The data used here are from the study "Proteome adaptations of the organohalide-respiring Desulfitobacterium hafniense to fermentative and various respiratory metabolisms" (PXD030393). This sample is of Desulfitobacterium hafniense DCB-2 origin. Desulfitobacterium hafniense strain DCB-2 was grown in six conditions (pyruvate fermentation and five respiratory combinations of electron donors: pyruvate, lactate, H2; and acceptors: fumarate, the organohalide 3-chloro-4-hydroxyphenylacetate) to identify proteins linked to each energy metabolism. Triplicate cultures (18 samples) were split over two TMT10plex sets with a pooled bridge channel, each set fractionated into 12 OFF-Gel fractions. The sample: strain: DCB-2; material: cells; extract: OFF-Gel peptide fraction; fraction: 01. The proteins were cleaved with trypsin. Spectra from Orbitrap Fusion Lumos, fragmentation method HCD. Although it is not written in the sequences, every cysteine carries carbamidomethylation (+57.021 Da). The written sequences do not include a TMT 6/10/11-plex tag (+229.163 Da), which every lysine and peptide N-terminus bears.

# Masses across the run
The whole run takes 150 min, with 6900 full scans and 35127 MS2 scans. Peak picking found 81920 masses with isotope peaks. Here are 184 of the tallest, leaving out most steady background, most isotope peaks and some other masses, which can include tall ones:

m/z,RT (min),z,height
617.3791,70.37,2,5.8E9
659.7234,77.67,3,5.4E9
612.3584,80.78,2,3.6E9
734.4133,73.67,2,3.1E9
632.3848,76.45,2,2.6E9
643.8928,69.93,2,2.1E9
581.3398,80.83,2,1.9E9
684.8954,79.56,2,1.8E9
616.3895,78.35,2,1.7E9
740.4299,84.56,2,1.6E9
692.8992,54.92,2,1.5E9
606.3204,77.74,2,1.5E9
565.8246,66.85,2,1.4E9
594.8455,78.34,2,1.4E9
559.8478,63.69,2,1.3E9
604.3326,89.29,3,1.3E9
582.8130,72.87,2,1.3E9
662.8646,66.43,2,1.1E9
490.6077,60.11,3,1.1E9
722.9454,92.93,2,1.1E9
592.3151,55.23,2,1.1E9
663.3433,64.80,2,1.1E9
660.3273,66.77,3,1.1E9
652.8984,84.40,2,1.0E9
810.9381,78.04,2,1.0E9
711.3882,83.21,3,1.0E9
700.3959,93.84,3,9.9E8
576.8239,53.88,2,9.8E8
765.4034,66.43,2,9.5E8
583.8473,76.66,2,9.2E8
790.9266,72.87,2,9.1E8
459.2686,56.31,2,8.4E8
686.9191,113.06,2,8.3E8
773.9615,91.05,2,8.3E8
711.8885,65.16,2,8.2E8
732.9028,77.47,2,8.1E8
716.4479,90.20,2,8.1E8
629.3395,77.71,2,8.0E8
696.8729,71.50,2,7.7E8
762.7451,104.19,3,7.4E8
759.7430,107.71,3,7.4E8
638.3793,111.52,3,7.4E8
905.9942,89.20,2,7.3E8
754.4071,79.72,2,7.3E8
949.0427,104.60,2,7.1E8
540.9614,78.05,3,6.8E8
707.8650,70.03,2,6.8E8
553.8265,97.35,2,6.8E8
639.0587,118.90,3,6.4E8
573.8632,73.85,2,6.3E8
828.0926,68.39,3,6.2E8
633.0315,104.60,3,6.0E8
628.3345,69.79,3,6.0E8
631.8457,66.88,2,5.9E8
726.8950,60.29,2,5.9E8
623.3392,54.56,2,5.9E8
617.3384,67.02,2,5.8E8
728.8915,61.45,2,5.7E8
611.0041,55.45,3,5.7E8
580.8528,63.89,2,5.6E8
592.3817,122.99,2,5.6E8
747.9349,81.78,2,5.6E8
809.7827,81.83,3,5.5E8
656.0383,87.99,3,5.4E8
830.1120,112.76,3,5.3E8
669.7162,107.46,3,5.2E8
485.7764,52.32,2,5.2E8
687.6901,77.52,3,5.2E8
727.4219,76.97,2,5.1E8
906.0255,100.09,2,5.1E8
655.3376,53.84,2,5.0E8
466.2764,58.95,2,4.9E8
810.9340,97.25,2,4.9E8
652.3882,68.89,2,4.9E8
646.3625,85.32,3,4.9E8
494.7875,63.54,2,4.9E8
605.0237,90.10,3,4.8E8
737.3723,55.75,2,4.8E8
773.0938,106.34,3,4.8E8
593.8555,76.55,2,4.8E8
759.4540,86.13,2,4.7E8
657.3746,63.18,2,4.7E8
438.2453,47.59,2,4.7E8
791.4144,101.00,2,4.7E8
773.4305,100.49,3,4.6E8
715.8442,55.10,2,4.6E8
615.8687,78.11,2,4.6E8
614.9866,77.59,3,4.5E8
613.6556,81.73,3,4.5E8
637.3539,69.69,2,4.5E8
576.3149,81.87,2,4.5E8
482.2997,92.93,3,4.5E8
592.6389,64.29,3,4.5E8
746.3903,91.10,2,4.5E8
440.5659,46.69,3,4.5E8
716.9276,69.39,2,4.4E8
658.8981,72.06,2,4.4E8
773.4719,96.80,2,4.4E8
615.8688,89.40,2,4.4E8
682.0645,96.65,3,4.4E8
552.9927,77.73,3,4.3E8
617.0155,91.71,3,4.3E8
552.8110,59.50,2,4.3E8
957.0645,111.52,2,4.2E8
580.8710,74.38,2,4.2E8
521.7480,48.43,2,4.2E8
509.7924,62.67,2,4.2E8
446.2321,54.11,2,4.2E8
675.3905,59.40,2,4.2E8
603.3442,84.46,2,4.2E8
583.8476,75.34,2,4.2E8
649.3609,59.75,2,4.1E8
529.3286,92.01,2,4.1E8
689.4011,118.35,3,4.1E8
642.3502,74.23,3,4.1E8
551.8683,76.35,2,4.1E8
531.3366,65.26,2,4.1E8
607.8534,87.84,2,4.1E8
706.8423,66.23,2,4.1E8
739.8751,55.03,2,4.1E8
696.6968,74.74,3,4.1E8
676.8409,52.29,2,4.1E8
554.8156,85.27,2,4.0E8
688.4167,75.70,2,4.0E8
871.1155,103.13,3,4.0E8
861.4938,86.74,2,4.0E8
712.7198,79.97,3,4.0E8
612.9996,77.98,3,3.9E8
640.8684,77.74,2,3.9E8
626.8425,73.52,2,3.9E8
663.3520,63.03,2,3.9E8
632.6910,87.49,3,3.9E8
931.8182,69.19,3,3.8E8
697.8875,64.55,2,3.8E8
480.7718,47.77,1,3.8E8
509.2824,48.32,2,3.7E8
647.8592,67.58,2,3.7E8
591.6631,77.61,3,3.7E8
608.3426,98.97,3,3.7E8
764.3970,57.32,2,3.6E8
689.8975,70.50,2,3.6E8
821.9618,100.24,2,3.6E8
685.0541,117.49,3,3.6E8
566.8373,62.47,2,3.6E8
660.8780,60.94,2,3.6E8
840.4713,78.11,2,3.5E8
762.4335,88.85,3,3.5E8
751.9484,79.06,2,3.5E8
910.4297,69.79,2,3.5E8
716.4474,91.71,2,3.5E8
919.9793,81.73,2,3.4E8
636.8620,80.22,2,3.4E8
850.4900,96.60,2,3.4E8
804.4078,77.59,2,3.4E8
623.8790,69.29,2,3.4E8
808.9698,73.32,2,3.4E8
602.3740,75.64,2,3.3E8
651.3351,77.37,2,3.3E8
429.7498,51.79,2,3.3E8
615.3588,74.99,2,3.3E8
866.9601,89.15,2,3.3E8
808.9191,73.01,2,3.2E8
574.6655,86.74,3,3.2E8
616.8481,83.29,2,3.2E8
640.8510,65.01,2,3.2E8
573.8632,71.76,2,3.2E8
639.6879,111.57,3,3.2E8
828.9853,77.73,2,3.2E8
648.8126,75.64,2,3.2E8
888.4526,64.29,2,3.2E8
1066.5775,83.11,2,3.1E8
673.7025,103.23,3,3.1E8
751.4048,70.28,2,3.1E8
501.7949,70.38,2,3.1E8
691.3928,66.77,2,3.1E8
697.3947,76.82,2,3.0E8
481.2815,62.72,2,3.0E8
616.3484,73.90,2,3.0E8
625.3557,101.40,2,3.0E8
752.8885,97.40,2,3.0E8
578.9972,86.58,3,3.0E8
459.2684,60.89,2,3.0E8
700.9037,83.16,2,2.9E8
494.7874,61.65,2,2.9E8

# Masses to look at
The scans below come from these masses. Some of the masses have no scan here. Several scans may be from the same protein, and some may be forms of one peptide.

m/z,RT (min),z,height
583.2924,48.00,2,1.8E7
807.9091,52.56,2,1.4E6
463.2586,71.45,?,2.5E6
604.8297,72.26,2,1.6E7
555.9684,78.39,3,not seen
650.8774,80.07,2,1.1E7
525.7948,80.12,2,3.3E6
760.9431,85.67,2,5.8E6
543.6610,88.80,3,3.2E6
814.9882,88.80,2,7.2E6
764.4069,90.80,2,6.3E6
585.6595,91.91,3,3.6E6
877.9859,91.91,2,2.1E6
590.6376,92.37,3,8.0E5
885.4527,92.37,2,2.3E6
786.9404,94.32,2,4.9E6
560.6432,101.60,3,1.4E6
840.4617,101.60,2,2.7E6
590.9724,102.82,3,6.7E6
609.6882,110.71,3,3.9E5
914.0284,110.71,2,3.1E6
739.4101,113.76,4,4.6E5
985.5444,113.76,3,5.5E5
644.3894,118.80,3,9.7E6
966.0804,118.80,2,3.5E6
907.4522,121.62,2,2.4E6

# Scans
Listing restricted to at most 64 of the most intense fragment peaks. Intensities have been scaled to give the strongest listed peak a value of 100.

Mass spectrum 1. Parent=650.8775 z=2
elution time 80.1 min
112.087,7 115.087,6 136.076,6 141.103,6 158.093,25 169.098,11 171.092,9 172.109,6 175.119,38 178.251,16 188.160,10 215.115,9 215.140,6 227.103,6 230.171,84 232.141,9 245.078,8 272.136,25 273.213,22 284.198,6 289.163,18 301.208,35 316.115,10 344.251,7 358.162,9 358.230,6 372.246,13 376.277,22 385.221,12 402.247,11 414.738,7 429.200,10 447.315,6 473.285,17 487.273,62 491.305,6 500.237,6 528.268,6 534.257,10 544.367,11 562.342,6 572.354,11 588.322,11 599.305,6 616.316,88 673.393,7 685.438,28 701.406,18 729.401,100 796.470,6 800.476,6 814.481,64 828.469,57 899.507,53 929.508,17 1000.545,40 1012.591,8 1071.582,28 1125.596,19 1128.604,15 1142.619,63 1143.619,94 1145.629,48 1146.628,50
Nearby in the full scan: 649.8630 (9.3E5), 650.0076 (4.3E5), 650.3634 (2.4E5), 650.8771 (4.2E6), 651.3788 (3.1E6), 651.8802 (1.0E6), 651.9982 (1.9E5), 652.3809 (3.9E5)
Best match: AADELVAIGGR (0.99)
Source protein: RQC domain-containing protein (Dhaf_3918, B8FSE5)
Annotation:
b5: 729.401
b4: 616.316
tag ion: 230.171
y8: 814.481
b3: 487.273
b6: 828.469
b7: 899.507
y10: 1000.545
y1: 175.119
b1: 301.208
y7: 685.438
y1-NH3: 158.093
y3-NH3: 272.136
a1: 273.213
y3: 289.163
a5: 701.406
y9: 929.508
y5: 473.285
b2: 372.246
y4-NH3: 385.221
a4: 588.322
y6: 572.354
y4: 402.247
int. ADEL: 429.200
int. ADE: 316.115
y2-NH3: 215.115
int. DEL: 358.162
y2: 232.141
b8: 1012.591
int. DE: 245.078
a2: 344.251
imm. R-NH3: 112.087
y8-H2O: 796.470
a6: 800.476
int. LVA: 284.198

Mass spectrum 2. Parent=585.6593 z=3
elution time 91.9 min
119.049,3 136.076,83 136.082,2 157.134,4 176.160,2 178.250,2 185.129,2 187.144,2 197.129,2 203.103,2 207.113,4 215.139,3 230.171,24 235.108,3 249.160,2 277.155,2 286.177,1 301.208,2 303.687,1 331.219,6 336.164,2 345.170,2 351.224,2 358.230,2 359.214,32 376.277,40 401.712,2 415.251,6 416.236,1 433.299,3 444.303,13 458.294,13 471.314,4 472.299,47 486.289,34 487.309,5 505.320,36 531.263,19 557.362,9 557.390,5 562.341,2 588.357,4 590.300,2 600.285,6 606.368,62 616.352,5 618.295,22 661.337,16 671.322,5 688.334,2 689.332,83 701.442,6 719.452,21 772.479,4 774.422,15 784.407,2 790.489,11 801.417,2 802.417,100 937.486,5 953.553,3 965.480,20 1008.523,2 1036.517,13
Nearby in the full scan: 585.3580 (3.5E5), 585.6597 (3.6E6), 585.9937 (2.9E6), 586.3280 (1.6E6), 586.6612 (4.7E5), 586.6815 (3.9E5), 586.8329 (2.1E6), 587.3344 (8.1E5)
Best match: EGDSALYALTEK (0.99)
Source protein: Histidinol dehydrogenase (hisD, B8FP19)
Annotation:
b6: 802.417
imm. Y: 136.076
b5: 689.332
y3: 606.368
y1: 376.277
y2: 505.320
b1: 359.214
tag ion: 230.171
b4: 618.295
y4: 719.452
b7: 965.480
b3: 531.263
a5: 661.337
a6: 774.422
b8: 1036.517
y5: 790.489
b4-H2O: 600.285
a1: 331.219
y4-H2O: 701.442
b5-H2O: 671.322
y2-H2O: 487.309
a7: 937.486
int. YA-CO: 207.113
int. AL-CO: 157.134
y5-H2O: 772.479
y3-H2O: 588.357
int. LT: 215.139
int. YA: 235.108
y6: 953.553
int. LT-CO: 187.144
y4-H2O 2+: 351.224
a4: 590.300
int. AL: 185.129
int. LY-CO: 249.160
int. LY: 277.155
int. LT-H2O: 197.129
a8: 1008.523
b6-H2O: 784.407
int. ALT: 286.177
y3 2+: 303.687
b2: 416.236

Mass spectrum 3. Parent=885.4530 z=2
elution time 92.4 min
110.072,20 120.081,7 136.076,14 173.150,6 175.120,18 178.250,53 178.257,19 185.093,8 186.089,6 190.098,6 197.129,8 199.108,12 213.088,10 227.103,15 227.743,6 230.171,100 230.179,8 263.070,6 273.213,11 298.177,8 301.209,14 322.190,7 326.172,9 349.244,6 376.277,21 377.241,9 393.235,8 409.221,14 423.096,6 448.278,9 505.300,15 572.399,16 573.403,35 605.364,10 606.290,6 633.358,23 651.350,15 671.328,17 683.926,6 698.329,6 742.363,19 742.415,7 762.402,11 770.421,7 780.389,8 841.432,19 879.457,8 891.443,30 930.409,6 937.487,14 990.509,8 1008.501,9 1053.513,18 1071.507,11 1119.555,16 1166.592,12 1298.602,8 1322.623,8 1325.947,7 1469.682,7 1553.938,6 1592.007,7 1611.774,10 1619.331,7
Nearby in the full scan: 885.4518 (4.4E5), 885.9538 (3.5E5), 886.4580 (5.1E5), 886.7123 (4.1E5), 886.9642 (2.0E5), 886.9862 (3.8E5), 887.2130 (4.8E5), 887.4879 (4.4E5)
Best match: AFGQEEVEIESFR (0.99)
Source protein: ABC transporter related (Dhaf_2849, B8FXF3)
Annotation:
tag ion: 230.171
b6: 891.443
b4: 633.358
y1: 175.120
b8: 1119.555
b3: 505.300
y5: 651.350
y3: 409.221
b1: 301.209
a1: 273.213
b5: 762.402
a4: 605.364
b2: 448.278
y8: 1008.501
y7: 879.457
y6: 780.389
y11: 1322.623
b7: 990.509
imm. F: 120.081
y12: 1469.682
y2: 322.190

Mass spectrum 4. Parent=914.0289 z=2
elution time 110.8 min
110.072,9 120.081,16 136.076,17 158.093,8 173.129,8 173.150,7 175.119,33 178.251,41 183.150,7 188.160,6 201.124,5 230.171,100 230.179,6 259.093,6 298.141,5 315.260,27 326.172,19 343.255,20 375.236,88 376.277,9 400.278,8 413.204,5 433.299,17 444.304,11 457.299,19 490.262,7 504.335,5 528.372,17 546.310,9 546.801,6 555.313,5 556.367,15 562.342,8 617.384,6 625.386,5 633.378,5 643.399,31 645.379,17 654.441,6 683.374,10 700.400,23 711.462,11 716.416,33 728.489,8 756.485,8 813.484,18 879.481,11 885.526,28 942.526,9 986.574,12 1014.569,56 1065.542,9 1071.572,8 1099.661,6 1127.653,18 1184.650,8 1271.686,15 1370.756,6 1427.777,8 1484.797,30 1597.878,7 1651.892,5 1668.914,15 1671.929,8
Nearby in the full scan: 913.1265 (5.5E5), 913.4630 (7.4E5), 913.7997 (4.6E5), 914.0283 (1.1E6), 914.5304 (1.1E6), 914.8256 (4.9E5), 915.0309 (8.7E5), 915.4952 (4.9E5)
Best match: IGGVSIEEIPLDSLR (0.99)
Source protein: ABC transporter related (Dhaf_2849, B8FXF3)
Annotation:
tag ion: 230.171
y3: 375.236
b8: 1014.569
y1: 175.119
b5: 643.399
y14: 1484.797
b7: 885.526
a1: 315.260
y6: 700.400
b1: 343.255
b3: 457.299
int. PLD: 326.172
b9: 1127.653
y7: 813.484
a4: 528.372
y11: 1271.686
b4: 556.367
a8: 986.574
y6-NH3: 683.374
y8: 942.526
a6: 728.489
y10: 1184.650
int. SI-CO: 173.129
y9: 1071.572
y13: 1427.777
b6: 756.485
y1-NH3: 158.093
b2: 400.278
y4: 490.262
a9: 1099.661
int. EE: 259.093
y12: 1370.756
int. PLDS: 413.204
int. SI: 201.124
b5-H2O: 625.386

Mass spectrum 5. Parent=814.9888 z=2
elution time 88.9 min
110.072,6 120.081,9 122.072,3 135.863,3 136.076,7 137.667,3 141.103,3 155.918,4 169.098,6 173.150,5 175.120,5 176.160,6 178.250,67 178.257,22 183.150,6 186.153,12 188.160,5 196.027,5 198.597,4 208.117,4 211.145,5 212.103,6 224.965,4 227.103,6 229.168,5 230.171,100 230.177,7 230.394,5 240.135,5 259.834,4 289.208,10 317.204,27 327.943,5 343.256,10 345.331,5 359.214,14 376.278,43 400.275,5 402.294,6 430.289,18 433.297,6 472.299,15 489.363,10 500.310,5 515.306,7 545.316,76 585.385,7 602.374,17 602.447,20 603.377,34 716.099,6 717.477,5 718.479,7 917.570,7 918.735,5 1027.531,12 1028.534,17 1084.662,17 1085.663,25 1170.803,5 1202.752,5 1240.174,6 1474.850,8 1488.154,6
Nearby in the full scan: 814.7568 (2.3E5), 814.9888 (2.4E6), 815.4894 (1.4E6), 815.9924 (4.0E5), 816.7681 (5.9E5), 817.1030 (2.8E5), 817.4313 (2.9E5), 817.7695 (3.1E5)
Best match: SIDPAAQDLIK (0.99)
Source protein: Carbon monoxide dehydrogenase (Dhaf_0882, B8FX59)
Annotation:
tag ion: 230.171
b3: 545.316
y1: 376.278
b1: 317.204
y3: 602.447
b2: 430.289
y8: 1084.662
b8: 1027.531
a1: 289.208
y2: 489.363
a2: 402.294
int. PAA: 240.135
y4: 717.477

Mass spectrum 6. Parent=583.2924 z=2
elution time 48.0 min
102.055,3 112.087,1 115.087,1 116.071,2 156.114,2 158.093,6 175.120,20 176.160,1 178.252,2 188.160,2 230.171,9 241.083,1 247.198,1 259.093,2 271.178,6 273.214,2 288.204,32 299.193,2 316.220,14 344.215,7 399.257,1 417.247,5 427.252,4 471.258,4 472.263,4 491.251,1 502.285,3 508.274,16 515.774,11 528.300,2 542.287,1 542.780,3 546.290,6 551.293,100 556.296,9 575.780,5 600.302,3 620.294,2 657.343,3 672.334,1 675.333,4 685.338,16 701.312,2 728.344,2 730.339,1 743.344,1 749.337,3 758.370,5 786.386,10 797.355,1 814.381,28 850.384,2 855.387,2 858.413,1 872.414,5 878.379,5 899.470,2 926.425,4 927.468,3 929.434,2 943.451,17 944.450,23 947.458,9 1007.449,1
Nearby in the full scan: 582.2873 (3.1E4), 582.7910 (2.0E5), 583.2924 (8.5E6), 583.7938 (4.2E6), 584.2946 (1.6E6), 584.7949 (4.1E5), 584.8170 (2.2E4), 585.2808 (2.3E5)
Best match: NM(+15.99)EEELR (0.99)
Source protein: Transcriptional regulator, BadM/Rrf2 family (Dhaf_0818, B8FWZ5)
Annotation:
precursor-CH4SO 2+: 551.293
y2: 288.204
b5-CH4SO: 814.381
y1: 175.120
b4-CH4SO: 685.338
a1: 316.220
b3-CH4SO: 556.296
tag ion: 230.171
b1: 344.215
y1-NH3: 158.093
y4: 546.290
y2-NH3: 271.178
y6-CH4SO: 758.370
b5: 878.379
y3: 417.247
y5: 675.333
b2-CH4SO: 427.252
b4: 749.337
b6-CH4SO: 927.468
imm. E: 102.055
b3: 620.294
a5: 850.384
imm. R-NH3: 112.087
b2: 491.251

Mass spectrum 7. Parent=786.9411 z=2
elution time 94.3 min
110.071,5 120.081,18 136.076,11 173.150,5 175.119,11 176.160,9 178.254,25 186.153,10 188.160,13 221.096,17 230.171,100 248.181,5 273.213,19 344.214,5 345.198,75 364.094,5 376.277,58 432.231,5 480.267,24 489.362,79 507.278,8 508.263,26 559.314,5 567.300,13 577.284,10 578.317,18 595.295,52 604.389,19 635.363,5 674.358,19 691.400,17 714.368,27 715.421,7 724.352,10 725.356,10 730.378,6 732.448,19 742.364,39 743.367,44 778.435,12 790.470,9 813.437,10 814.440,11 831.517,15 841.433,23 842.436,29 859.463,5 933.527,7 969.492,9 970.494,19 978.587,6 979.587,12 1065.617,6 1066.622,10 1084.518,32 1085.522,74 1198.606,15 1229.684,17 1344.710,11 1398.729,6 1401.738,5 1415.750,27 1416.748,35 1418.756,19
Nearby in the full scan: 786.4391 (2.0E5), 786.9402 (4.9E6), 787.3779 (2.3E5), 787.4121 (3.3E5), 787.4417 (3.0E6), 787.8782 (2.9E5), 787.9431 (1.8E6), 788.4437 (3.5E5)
Best match: DYSFVQDLK (0.99)
Source protein: RQC domain-containing protein (Dhaf_3918, B8FSE5)
Annotation:
tag ion: 230.171
y2: 489.362
b1: 345.198
y1: 376.277
b3: 595.295
b4: 742.364
b7: 1084.518
a4: 714.368
b2: 508.263
a2: 480.267
b5: 841.433
y4: 732.448
y3: 604.389
imm. F: 120.081
y5: 831.517
a3: 567.300
imm. Y: 136.076
a5: 813.437
b4-H2O: 724.352
b3-H2O: 577.284
b6: 969.492
y4-NH3: 715.421
y7: 1065.617
y6: 978.587

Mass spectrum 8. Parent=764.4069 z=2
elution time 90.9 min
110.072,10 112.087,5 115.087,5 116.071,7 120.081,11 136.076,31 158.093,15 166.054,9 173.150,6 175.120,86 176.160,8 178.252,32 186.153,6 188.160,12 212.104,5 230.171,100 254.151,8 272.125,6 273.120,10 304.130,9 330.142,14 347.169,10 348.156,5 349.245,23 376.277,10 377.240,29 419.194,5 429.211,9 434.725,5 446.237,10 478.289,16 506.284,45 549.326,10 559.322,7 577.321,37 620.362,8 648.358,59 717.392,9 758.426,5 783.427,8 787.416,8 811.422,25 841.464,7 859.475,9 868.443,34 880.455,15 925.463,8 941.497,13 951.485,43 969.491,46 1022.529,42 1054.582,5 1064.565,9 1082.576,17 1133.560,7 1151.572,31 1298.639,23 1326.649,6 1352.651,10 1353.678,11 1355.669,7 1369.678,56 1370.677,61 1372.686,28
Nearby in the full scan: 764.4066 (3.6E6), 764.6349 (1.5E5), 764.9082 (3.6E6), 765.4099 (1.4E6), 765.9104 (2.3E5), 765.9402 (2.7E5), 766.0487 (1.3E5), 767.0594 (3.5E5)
Best match: FEAAYGTLVGDR (0.99)
Source protein: ABC transporter related (Dhaf_2849, B8FXF3)
Annotation:
tag ion: 230.171
y1: 175.120
b4: 648.358
b7: 969.491
b2: 506.284
y9: 951.485
y10: 1022.529
b3: 577.321
b6: 868.443
imm. Y: 136.076
y11: 1151.572
b1: 377.240
b5: 811.422
a1: 349.245
b8: 1082.576
a2: 478.289
y1-NH3: 158.093
y8: 880.455
y3-NH3: 330.142
a7: 941.497
imm. F: 120.081
y3: 347.169
y4: 446.237
y2-NH3: 273.120
a3: 549.326
y7: 717.392
b8-H2O: 1064.565
y4-NH3: 429.211
a4: 620.362
a5: 783.427
y5: 559.322
y11-H2O: 1133.560
int. EAA: 272.125
imm. R-NH3: 112.087
a8: 1054.582

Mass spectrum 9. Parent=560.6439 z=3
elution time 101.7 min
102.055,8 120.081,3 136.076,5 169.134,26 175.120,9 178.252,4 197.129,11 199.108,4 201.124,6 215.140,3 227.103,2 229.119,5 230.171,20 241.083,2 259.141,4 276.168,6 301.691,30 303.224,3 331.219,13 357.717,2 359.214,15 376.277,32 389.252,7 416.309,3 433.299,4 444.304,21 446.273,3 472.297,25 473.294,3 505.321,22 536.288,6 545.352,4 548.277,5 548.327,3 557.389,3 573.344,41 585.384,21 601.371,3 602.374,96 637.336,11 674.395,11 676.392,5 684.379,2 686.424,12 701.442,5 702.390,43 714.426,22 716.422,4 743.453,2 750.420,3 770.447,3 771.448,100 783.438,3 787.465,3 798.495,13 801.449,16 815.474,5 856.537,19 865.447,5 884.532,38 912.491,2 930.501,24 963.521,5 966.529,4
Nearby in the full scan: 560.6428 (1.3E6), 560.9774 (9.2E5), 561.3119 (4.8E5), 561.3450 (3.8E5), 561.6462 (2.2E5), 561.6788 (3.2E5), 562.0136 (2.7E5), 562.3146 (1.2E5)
Best match: TLEELDLTM(+15.99)LTR (0.99)
Source protein: Histidinol dehydrogenase (hisD, B8FP19)
Annotation:
b4: 702.390
b3: 573.344
b6: 930.501
b2: 444.304
tag ion: 230.171
y7-CH4SO: 801.449
b1: 331.219
y6-CH4SO: 686.424
y5: 637.336
a4: 674.395
y1: 175.120
imm. E: 102.055
y3: 389.252
y4: 536.288
y2: 276.168
y7: 865.447
b5: 815.474
a3: 545.352
y2-NH3: 259.141
y6: 750.420
a2: 416.309
a1: 303.224
b4-H2O: 684.379
b6-H2O: 912.491
Further peaks fit a co-eluting peptide: EILEGIPVPEK, charge 3, m/z 561.35; its peaks: y1 376.277, b2 472.297, y2 505.321, b3 585.384, y3 602.374, y4 701.442, b4 714.426, b5 771.448, y5 798.495, b6 884.532

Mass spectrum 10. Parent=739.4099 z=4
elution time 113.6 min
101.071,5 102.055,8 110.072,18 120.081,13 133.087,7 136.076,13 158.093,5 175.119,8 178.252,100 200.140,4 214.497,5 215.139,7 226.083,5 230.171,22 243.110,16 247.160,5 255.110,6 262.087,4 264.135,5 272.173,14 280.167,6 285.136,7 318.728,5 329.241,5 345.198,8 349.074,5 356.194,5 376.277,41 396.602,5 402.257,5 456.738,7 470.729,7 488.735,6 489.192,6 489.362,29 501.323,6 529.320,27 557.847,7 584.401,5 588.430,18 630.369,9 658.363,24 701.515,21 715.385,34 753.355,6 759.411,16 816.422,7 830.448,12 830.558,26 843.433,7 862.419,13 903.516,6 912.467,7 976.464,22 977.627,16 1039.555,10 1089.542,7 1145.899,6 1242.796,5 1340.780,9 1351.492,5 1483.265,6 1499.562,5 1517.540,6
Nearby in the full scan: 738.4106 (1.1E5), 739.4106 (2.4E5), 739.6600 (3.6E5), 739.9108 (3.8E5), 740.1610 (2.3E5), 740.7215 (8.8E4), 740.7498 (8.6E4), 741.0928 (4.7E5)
Best match: DLAEGM(+15.99)NLVNQIAPEHFELVIK (0.99)
Source protein: Histidinol dehydrogenase (hisD, B8FP19)
Annotation:
y1: 376.277
b5: 715.385
y2: 489.362
b3: 529.320
y5: 830.558
b4: 658.363
tag ion: 230.171
b7: 976.464
y4: 701.515
y3: 588.430
imm. H: 110.072
int. NQ: 243.110
y6: 977.627
imm. F: 120.081
b6: 862.419
y9: 1340.780
a4: 630.369
b1: 345.198
imm. E: 102.055
int. HF: 285.136
y7 2+: 557.847
b7-CH4SO: 912.467
b8: 1089.542
int. PEHFEL: 753.355
a3: 501.323
int. NQI: 356.194
imm. Q: 101.071
int. M(+15.99)N: 262.087

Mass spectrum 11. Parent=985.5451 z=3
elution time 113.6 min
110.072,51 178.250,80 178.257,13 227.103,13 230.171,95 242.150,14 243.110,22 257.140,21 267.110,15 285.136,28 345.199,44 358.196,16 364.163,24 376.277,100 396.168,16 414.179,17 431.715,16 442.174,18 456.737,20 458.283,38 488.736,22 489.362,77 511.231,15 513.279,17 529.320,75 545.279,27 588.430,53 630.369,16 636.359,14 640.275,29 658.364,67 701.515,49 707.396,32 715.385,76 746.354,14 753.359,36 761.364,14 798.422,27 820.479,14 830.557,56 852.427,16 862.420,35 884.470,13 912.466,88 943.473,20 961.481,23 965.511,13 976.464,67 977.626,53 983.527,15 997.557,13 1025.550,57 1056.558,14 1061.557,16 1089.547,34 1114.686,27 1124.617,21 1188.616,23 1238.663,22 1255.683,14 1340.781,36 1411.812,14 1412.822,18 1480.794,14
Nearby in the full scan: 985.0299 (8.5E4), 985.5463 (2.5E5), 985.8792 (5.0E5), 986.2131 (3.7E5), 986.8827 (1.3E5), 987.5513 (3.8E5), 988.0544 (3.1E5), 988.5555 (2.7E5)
The same neutral mass as scan 10, in a different charge state and at about the same time. Recurring here: that scan's b8, y1, y2, y3, y4, y5, y6 and y9.
Best match: DLAEGM(+15.99)NLVNQIAPEHFELVIK (0.99)
Source protein: Histidinol dehydrogenase (hisD, B8FP19)
Annotation:
y1: 376.277
tag ion: 230.171
b7-CH4SO: 912.466
y2: 489.362
b5: 715.385
b3: 529.320
b4: 658.364
b7: 976.464
b8-CH4SO: 1025.550
y5: 830.557
y6: 977.626
y3: 588.430
imm. H: 110.072
y4: 701.515
b1: 345.199
b2: 458.283
int. PEHFEL: 753.359
y9: 1340.781
b6: 862.420
b8: 1089.547
int. PEHFE: 640.275
int. HF: 285.136
b6-CH4SO: 798.422
y7: 1114.686
int. PEH: 364.163
b9: 1188.616
b10-CH4SO: 1238.663
int. NQ: 243.110
int. HF-CO: 257.140
b9-CH4SO: 1124.617
y10 isotope: 1412.822
int. EHF: 414.179
a8: 1061.557
int. EHF-H2O: 396.168
a4: 630.369
int. PEHF: 511.231
int. EH: 267.110
int. QI: 242.150
y10: 1411.812
int. PE: 227.103

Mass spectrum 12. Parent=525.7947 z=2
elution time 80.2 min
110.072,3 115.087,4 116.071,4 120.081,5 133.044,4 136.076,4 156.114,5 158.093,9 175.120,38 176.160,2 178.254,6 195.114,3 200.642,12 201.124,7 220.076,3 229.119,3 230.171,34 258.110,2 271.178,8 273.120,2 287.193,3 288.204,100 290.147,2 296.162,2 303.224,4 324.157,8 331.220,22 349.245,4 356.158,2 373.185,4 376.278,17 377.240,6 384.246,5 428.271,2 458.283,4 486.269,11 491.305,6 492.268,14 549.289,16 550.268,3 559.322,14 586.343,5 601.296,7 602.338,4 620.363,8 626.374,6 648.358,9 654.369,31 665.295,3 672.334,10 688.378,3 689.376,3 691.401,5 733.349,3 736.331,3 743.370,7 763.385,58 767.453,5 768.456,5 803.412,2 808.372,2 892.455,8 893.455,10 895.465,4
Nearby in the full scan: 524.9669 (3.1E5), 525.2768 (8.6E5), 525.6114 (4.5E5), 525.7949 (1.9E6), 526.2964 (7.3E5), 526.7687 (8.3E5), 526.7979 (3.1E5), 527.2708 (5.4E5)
Best match: FDGVDLR (0.80); else none of these (0.20)
Source protein: Histidinol dehydrogenase (hisD, B8FP19), if the peptide is right
Annotation:
y2: 288.204
b5: 763.385
y1: 175.120
tag ion: 230.171
b3: 549.289
b2: 492.268
y5: 559.322
y1-NH3: 158.093
b4: 648.358
y2-NH3: 271.178
a4: 620.363
int. DL-CO: 201.124
b1: 377.240
imm. F: 120.081
a1: 349.245
int. DL: 229.119
Further peaks fit a co-eluting peptide: TPPELAADIM(+15.99)DR, charge 3, m/z 525.28; its peaks: y2 290.147, b2 428.271, y4 550.268, b4 654.369, y5 665.295, y6 736.331, b5 767.453

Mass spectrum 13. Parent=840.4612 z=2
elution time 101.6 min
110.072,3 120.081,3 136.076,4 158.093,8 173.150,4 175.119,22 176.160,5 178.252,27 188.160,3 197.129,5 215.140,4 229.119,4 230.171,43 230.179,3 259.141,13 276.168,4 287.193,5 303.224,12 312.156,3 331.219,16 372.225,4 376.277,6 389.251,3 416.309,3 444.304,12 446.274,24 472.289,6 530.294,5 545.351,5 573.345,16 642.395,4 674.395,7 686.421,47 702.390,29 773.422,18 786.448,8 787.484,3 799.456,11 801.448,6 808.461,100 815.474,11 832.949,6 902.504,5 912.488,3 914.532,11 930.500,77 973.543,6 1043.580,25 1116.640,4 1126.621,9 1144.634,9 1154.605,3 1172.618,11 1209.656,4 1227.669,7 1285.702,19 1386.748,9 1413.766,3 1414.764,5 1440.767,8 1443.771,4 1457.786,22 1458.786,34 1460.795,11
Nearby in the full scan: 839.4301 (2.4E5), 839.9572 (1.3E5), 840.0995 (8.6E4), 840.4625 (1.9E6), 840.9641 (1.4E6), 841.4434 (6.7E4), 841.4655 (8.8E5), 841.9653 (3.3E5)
The same neutral mass as scan 9, in a different charge state and at about the same time. Shared peaks include scan 9's b2, b3, b4, b5, b6, y1, y2 and y3.
Best match: TLEELDLTM(+15.99)LTR (0.99)
Source protein: Histidinol dehydrogenase (hisD, B8FP19)
Annotation:
precursor-CH4SO 2+: 808.461
b6: 930.500
y6-CH4SO: 686.421
tag ion: 230.171
b4: 702.390
b7: 1043.580
y1: 175.119
y11-CH4SO: 1285.702
b3: 573.345
b1: 331.219
y2-NH3: 259.141
b2: 444.304
a1: 303.224
y8-CH4SO: 914.532
b5: 815.474
y10-CH4SO: 1172.618
b8-H2O: 1126.621
b8: 1144.634
b10-H2O: 1386.748
y1-NH3: 158.093
a4: 674.395
b9-CH4SO: 1227.669
y7-CH4SO: 801.448
y4-CH4SO: 472.289
a6: 902.504
a3: 545.351
a8: 1116.640
y2: 276.168
y3-NH3: 372.225
y3: 389.251
b6-H2O: 912.488
a5: 787.484
a2: 416.309

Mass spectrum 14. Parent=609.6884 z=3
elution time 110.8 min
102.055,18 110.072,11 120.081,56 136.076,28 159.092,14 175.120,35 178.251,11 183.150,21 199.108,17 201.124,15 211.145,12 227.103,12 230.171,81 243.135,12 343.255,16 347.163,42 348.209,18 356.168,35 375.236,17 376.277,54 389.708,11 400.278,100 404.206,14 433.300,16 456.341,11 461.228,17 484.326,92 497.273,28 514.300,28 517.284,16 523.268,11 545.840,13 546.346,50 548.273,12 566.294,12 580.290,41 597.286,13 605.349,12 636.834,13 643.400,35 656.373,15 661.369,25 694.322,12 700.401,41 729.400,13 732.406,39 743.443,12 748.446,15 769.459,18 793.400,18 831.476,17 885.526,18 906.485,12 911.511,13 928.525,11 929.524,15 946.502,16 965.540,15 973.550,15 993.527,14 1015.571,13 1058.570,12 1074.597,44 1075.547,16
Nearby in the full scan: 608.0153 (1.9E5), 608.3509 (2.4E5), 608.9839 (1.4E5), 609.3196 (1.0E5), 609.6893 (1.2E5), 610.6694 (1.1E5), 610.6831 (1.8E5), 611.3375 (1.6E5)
The same neutral mass as scan 4, at another charge and at about the same time. Shared peaks include scan 4's b1, b2, b5, b7, y1, y3 and y6.
Best match: IGGVSIEEIPLDSLR (0.99)
Source protein: ABC transporter related (Dhaf_2849, B8FXF3)
Annotation:
b2: 400.278
tag ion: 230.171
y6: 700.401
y1: 175.120
b5: 643.400
b7: 885.526
imm. E: 102.055
y3: 375.236
b1: 343.255

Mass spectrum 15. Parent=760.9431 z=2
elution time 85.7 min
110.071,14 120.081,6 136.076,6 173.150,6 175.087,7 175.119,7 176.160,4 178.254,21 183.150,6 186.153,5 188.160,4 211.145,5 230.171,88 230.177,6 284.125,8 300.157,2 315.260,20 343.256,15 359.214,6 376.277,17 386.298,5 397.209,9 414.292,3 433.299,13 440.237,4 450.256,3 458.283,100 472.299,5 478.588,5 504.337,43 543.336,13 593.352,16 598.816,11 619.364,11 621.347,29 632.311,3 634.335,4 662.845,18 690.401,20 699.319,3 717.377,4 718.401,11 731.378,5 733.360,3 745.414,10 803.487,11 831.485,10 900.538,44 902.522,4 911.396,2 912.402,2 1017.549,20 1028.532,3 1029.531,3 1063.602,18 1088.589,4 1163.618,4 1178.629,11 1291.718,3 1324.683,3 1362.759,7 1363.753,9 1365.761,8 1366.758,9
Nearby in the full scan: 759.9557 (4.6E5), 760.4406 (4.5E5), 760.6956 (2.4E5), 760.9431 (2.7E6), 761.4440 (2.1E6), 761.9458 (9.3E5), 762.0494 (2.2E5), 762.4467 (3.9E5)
Best match: IDYPIADAGK (0.99)
Source protein: Carbon monoxide dehydrogenase (Dhaf_0882, B8FX59)
Annotation:
b2: 458.283
tag ion: 230.171
y7: 900.538
y3: 504.337
b3: 621.347
b7: 1017.549
a1: 315.260
y5: 690.401
y8: 1063.602
y1: 376.277
a3: 593.352
b1: 343.256
y2: 433.299
y9: 1178.629
y4: 619.364
b4: 718.401
y6: 803.487
b5: 831.485
int. PIAD: 397.209
imm. Y: 136.076
int. PI-CO: 183.150
int. PI: 211.145
b8: 1088.589
b6: 902.522
int. IAD: 300.157

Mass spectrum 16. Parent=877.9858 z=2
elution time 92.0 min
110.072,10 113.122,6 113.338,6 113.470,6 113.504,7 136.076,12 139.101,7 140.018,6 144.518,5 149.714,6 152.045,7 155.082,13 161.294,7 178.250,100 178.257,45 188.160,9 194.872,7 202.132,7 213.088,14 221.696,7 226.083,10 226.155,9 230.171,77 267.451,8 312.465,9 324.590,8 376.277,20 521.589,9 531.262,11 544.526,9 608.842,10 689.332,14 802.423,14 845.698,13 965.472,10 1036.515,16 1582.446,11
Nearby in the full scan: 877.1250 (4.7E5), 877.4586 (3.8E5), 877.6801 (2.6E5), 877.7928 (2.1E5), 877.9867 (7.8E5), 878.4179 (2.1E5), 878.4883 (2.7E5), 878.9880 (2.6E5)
Same neutral mass as scan 2, at another charge and at about the same time. The peaks in common include scan 2's b3, b5, b6, b7, b8 and y1.
Best match: EGDSALYALTEK (0.99)
Source protein: Histidinol dehydrogenase (hisD, B8FP19)
Annotation:
tag ion: 230.171
y1: 376.277
b8: 1036.515
b5: 689.332
b6: 802.423
imm. Y: 136.076
b3: 531.262
b7: 965.472

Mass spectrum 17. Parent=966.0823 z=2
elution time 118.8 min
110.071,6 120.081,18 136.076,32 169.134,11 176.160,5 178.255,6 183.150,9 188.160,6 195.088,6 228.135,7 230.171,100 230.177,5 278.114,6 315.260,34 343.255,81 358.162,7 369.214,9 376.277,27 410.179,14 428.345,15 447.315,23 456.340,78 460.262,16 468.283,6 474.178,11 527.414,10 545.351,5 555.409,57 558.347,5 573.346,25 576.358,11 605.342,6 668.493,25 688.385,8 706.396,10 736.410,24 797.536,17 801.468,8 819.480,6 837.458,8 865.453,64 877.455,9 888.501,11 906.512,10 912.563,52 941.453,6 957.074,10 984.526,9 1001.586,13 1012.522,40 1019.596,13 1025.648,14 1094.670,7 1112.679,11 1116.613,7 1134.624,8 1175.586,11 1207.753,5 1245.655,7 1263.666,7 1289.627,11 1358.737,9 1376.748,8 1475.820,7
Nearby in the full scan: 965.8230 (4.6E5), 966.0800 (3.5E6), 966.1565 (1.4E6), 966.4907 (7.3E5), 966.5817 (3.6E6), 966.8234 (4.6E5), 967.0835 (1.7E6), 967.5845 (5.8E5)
Best match: ILILDDSLSAVDAK (0.65); else ILILDDLSSAVDAK (0.30)
The order of two neighbouring residues is in doubt.
Source protein: ABC transporter related (Dhaf_2849, B8FXF3), if the peptide is right
Annotation for the leading candidate:
tag ion: 230.171
b1: 343.255
b2: 456.340
b6: 912.563
a1: 315.260
y1: 376.277
y2: 447.315
b5: 797.536
a2: 428.345
y8-H2O: 1001.586
y8: 1019.596
b8: 1112.679
precursor-H2O 2+: 957.074
y6-H2O: 801.468
y9: 1134.624
b8-H2O: 1094.670
y9-H2O: 1116.613
y12: 1475.820
y6: 819.480

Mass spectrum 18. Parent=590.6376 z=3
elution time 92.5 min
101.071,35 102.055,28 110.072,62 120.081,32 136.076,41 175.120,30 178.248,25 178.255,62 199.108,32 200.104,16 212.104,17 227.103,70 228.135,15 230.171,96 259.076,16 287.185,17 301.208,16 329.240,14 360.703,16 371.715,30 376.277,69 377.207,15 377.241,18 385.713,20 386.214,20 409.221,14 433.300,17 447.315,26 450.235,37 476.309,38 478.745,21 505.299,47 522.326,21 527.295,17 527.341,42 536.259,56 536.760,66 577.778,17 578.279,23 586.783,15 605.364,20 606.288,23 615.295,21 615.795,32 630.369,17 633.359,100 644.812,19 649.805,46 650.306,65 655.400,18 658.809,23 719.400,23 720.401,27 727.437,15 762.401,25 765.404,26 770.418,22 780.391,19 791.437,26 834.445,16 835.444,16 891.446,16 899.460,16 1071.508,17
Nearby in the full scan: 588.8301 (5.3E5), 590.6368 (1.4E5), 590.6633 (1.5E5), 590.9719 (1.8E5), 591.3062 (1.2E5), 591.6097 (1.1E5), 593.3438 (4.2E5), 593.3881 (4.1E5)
The same neutral mass as scan 3, in a different charge state and at about the same time. Recurring here: scan 3's b1, b3, b4, b5, b6, y1, y3 and y6.
Best match: AFGQEEVEIESFR (0.99)
Source protein: ABC transporter related (Dhaf_2849, B8FXF3)
Annotation:
b4: 633.359
tag ion: 230.171
b3: 505.299
imm. Q: 101.071
imm. F: 120.081
y1: 175.120
imm. E: 102.055
b5: 762.401
a4: 605.364
y6: 780.391
b6: 891.446
b1: 301.208
y3: 409.221

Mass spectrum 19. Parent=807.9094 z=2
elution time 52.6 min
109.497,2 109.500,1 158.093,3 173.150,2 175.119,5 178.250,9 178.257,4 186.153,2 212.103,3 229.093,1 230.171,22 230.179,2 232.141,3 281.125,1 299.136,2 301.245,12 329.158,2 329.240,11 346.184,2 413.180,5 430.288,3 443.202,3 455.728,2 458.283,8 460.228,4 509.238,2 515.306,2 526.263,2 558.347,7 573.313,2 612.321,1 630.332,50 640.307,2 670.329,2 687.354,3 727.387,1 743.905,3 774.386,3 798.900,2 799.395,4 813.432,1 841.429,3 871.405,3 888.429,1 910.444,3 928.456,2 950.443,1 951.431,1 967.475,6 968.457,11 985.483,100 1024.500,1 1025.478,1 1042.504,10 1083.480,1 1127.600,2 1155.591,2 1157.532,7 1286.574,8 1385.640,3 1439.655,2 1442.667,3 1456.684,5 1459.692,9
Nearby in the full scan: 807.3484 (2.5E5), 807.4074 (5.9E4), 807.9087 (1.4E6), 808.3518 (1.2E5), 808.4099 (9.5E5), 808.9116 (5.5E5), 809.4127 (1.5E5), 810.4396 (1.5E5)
Best match: VEGDPNSNINNGR (0.99)
Source protein: Molydopterin dinucleotide-binding region (Dhaf_1904, B8FQQ5)
Annotation:
y9: 985.483
b4: 630.332
tag ion: 230.171
a1: 301.245
b1: 329.240
y9-NH3: 968.457
b8: 1042.504
b2: 458.283
y12: 1286.574
y11: 1157.532
y9-H2O: 967.475
y1: 175.119
int. PNSN: 413.180
precursor-NH3 2+: 799.395
y4: 460.228
int. PN: 212.103
y8-NH3: 871.405
y4-NH3: 443.202
y1-NH3: 158.093
y7: 774.386
a2: 430.288
b6: 841.429
b7-H2O: 910.444
y6: 687.354
y2: 232.141
y5: 573.313
y3: 346.184
y6-NH3: 670.329
b9: 1155.591
b7: 928.456
b3: 515.306
int. PNSNIN: 640.307
int. PNSNI: 526.263
precursor-H2O 2+: 798.900
int. PNS: 299.136
a9: 1127.600
y3-NH3: 329.158
a6: 813.432
b5: 727.387
int. NN: 229.093
y8: 888.429
b8-NH3: 1025.478
int. PNS-H2O: 281.125
y10-NH3: 1083.480
b4-H2O: 612.321
b8-H2O: 1024.500

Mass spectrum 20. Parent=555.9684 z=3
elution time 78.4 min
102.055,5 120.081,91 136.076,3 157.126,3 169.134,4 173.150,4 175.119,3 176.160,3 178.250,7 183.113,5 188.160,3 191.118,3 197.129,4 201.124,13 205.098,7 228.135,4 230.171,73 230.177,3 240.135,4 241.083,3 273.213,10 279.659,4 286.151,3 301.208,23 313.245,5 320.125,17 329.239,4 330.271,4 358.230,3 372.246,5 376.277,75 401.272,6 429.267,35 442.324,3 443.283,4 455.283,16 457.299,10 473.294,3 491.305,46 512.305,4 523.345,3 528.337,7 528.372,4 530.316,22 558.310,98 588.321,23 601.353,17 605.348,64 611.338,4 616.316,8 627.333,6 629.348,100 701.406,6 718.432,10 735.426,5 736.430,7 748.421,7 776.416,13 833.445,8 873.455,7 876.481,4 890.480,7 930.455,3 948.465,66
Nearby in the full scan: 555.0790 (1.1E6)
Best match: AQEAFGDLNDK (0.99)
Source protein: ABC transporter related (Dhaf_2849, B8FXF3)
Annotation:
b4: 629.348
b3: 558.310
imm. F: 120.081
y1: 376.277
tag ion: 230.171
b7: 948.465
y3: 605.348
y2: 491.305
b2: 429.267
y3-NH3: 588.321
b1: 301.208
a3: 530.316
int. FGD: 320.125
a4: 601.353
b5: 776.416
a1: 273.213
y4: 718.432
b6: 833.445
int. FG: 205.098
y6: 890.480
a5: 748.421
y6-NH3: 873.455
a2: 401.272
y4-NH3: 701.406
imm. E: 102.055
int. LN: 228.135
b4-H2O: 611.338
y2-H2O: 473.294
b7-H2O: 930.455

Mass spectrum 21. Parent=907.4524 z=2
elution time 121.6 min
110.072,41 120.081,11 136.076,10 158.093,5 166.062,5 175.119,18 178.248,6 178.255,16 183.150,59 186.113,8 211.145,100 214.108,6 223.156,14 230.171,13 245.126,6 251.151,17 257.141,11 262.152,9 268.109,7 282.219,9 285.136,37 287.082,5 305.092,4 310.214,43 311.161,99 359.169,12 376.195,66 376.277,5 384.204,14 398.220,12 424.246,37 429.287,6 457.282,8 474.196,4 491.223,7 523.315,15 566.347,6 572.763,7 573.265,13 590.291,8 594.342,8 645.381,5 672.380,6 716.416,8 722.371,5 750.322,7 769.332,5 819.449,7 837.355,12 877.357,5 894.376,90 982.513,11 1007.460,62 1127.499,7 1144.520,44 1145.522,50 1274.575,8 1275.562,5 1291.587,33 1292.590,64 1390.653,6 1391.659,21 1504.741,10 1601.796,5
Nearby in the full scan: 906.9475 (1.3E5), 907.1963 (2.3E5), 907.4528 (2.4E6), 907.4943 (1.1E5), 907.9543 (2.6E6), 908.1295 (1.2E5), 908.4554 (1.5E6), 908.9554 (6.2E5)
Best match: PPVLHM(+15.99)GSCVDNSR (0.30); else P(+15.99)PVLHMGSCVDNSR (0.30); else PP(+15.99)VLHMGSCVDNSR (0.30)
The site of the modification is ambiguous.
Source protein: Carbon monoxide dehydrogenase (Dhaf_0882, B8FX59)
Annotation for the leading candidate:
y8: 894.376
y3: 376.195
int. PVL: 310.214
imm. H: 110.072
y1: 175.119
tag ion: 230.171
y5-NH3: 573.265
y3-NH3: 359.169
y7: 837.355
y2: 262.152
y5: 590.291
y4: 491.223
y6: 750.322
y2-NH3: 245.126
y8-NH3: 877.357
y1-NH3: 158.093
int. GSC-H2O: 287.082
y4-NH3: 474.196
int. GSC: 305.092

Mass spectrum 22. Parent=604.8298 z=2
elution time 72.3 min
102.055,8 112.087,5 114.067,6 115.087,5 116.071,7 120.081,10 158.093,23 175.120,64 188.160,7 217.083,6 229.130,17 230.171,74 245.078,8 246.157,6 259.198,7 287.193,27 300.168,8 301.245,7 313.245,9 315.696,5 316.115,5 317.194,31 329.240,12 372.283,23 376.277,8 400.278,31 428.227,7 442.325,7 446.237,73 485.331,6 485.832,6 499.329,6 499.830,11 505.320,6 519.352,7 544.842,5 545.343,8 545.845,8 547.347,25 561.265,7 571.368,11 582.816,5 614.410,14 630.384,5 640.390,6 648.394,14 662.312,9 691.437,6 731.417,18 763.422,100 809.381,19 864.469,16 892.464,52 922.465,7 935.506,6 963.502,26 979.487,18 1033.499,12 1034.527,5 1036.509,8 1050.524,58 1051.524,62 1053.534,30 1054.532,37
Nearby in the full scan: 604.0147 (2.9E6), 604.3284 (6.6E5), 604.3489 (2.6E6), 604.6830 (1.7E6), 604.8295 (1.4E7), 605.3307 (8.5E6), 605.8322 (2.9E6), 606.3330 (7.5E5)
Best match: GIFTDEAAR (0.99)
Source protein: Aspartate 1-decarboxylase (panD, B8FZE1)
Annotation:
b5: 763.422
tag ion: 230.171
y4: 446.237
y1: 175.120
b6: 892.464
b2: 400.278
y3: 317.194
b1: 287.193
b7: 963.502
b3: 547.347
y1-NH3: 158.093
a2: 372.283
y7: 809.381
y2-NH3: 229.130
a6: 864.469
b4: 648.394
imm. F: 120.081
y6: 662.312
y3-NH3: 300.168
imm. E: 102.055
int. DE: 245.078
y8: 922.465
y4-H2O: 428.227
a1: 259.198
a3: 519.352
y5: 561.265
a7: 935.506
y2: 246.157
int. TD: 217.083
int. DEA: 316.115
b4-H2O: 630.384
imm. R-NH3: 112.087

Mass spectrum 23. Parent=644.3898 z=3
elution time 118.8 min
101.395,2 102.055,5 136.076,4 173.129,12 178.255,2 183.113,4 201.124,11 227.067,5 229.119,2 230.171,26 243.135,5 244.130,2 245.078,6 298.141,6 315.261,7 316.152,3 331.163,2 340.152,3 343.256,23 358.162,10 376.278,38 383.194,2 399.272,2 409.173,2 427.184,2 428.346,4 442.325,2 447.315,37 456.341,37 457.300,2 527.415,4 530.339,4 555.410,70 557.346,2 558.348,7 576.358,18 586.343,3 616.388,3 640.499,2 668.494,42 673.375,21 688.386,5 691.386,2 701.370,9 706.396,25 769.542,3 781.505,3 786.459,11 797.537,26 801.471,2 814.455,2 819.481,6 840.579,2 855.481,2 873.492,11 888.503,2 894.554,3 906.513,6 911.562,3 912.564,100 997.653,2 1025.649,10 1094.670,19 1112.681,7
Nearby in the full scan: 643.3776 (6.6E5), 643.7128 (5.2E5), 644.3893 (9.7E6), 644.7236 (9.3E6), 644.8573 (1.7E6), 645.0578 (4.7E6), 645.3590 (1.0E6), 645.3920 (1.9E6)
Best match: ILILDDLSSAVDAK (0.55); else ILILDDSLSAVDAK (0.20); else none of these (0.25)
The order of two neighbouring residues is in doubt.
Annotation for the leading candidate:
b6: 912.564
y1: 376.278
b2: 456.341
y2: 447.315
tag ion: 230.171
b5: 797.537
b1: 343.256
b8-H2O: 1094.670
int. LS-CO: 173.129
int. LS: 201.124
b7: 1025.649
b8: 1112.681
a1: 315.261
y6: 819.481
y7: 906.513
int. DLS-H2O: 298.141
a2: 428.346
int. LS-H2O: 183.113
b6-H2O: 894.554
int. DLS: 316.152
a5: 769.542
a7: 997.653
y7-H2O: 888.503
y6-H2O: 801.471
int. LD: 229.119

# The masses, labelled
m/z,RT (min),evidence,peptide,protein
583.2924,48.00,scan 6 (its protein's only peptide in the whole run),NM(+15.99)EEELR,"Transcriptional regulator, BadM/Rrf2 family (B8FWZ5) (rests on one peptide)"
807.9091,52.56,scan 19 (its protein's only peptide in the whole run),VEGDPNSNINNGR,Molydopterin dinucleotide-binding region (B8FQQ5) (rests on one peptide)
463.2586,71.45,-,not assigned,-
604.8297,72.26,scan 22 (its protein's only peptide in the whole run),GIFTDEAAR,panD (rests on one peptide)
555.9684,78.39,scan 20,AQEAFGDLNDK,ABC transporter related (B8FXF3)
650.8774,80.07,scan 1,AADELVAIGGR,RQC domain-containing protein (B8FSE5)
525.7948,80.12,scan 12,FDGVDLR (uncertain),"hisD, if the peptide is right"
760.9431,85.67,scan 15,IDYPIADAGK,Carbon monoxide dehydrogenase (B8FX59)
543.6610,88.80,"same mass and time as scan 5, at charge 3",SIDPAAQDLIK,Carbon monoxide dehydrogenase (B8FX59)
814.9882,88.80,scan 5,SIDPAAQDLIK,Carbon monoxide dehydrogenase (B8FX59)
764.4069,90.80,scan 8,FEAAYGTLVGDR,ABC transporter related (B8FXF3)
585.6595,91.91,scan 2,EGDSALYALTEK,hisD
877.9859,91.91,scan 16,EGDSALYALTEK,hisD
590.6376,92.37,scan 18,AFGQEEVEIESFR,ABC transporter related (B8FXF3)
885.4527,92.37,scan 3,AFGQEEVEIESFR,ABC transporter related (B8FXF3)
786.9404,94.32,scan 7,DYSFVQDLK,RQC domain-containing protein (B8FSE5)
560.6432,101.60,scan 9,TLEELDLTM(+15.99)LTR,hisD
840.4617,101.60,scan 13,TLEELDLTM(+15.99)LTR,hisD
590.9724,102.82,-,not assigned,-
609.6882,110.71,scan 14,IGGVSIEEIPLDSLR,ABC transporter related (B8FXF3)
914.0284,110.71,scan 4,IGGVSIEEIPLDSLR,ABC transporter related (B8FXF3)
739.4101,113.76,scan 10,DLAEGM(+15.99)NLVNQIAPEHFELVIK,hisD
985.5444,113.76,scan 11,DLAEGM(+15.99)NLVNQIAPEHFELVIK,hisD
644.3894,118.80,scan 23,ILILDDLSSAVDAK (uncertain),-
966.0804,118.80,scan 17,ILILDDSLSAVDAK (uncertain),"ABC transporter related (B8FXF3), if the peptide is right"
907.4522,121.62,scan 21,PPVLHM(+15.99)GSCVDNSR (site uncertain),Carbon monoxide dehydrogenase (B8FX59)

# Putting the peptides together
- Scans 1 and 7: 2 peptides of RQC domain-containing protein (Dhaf_3918, B8FSE5). These scans cover residues 31-41 and 132-140 of its 195 residues.
- Scans 2, 9, 10, 11, 13 and 16: 3 peptides of Histidinol dehydrogenase (hisD, B8FP19). These scans cover residues 5-16, 39-50 and 309-330 of its 426 residues. Scan 12 may belong here too.
- Scans 3, 4, 8, 14, 18 and 20: 4 peptides of ABC transporter related (Dhaf_2849, B8FXF3). These scans cover residues 189-199, 212-224, 406-420 and 469-480 of its 595 residues. Scan 17 may belong here too.
- Scans 5, 15 and 21: 3 peptides of Carbon monoxide dehydrogenase (Dhaf_0882, B8FX59). These scans cover residues 6-16, 110-119 and 517-530 of its 635 residues.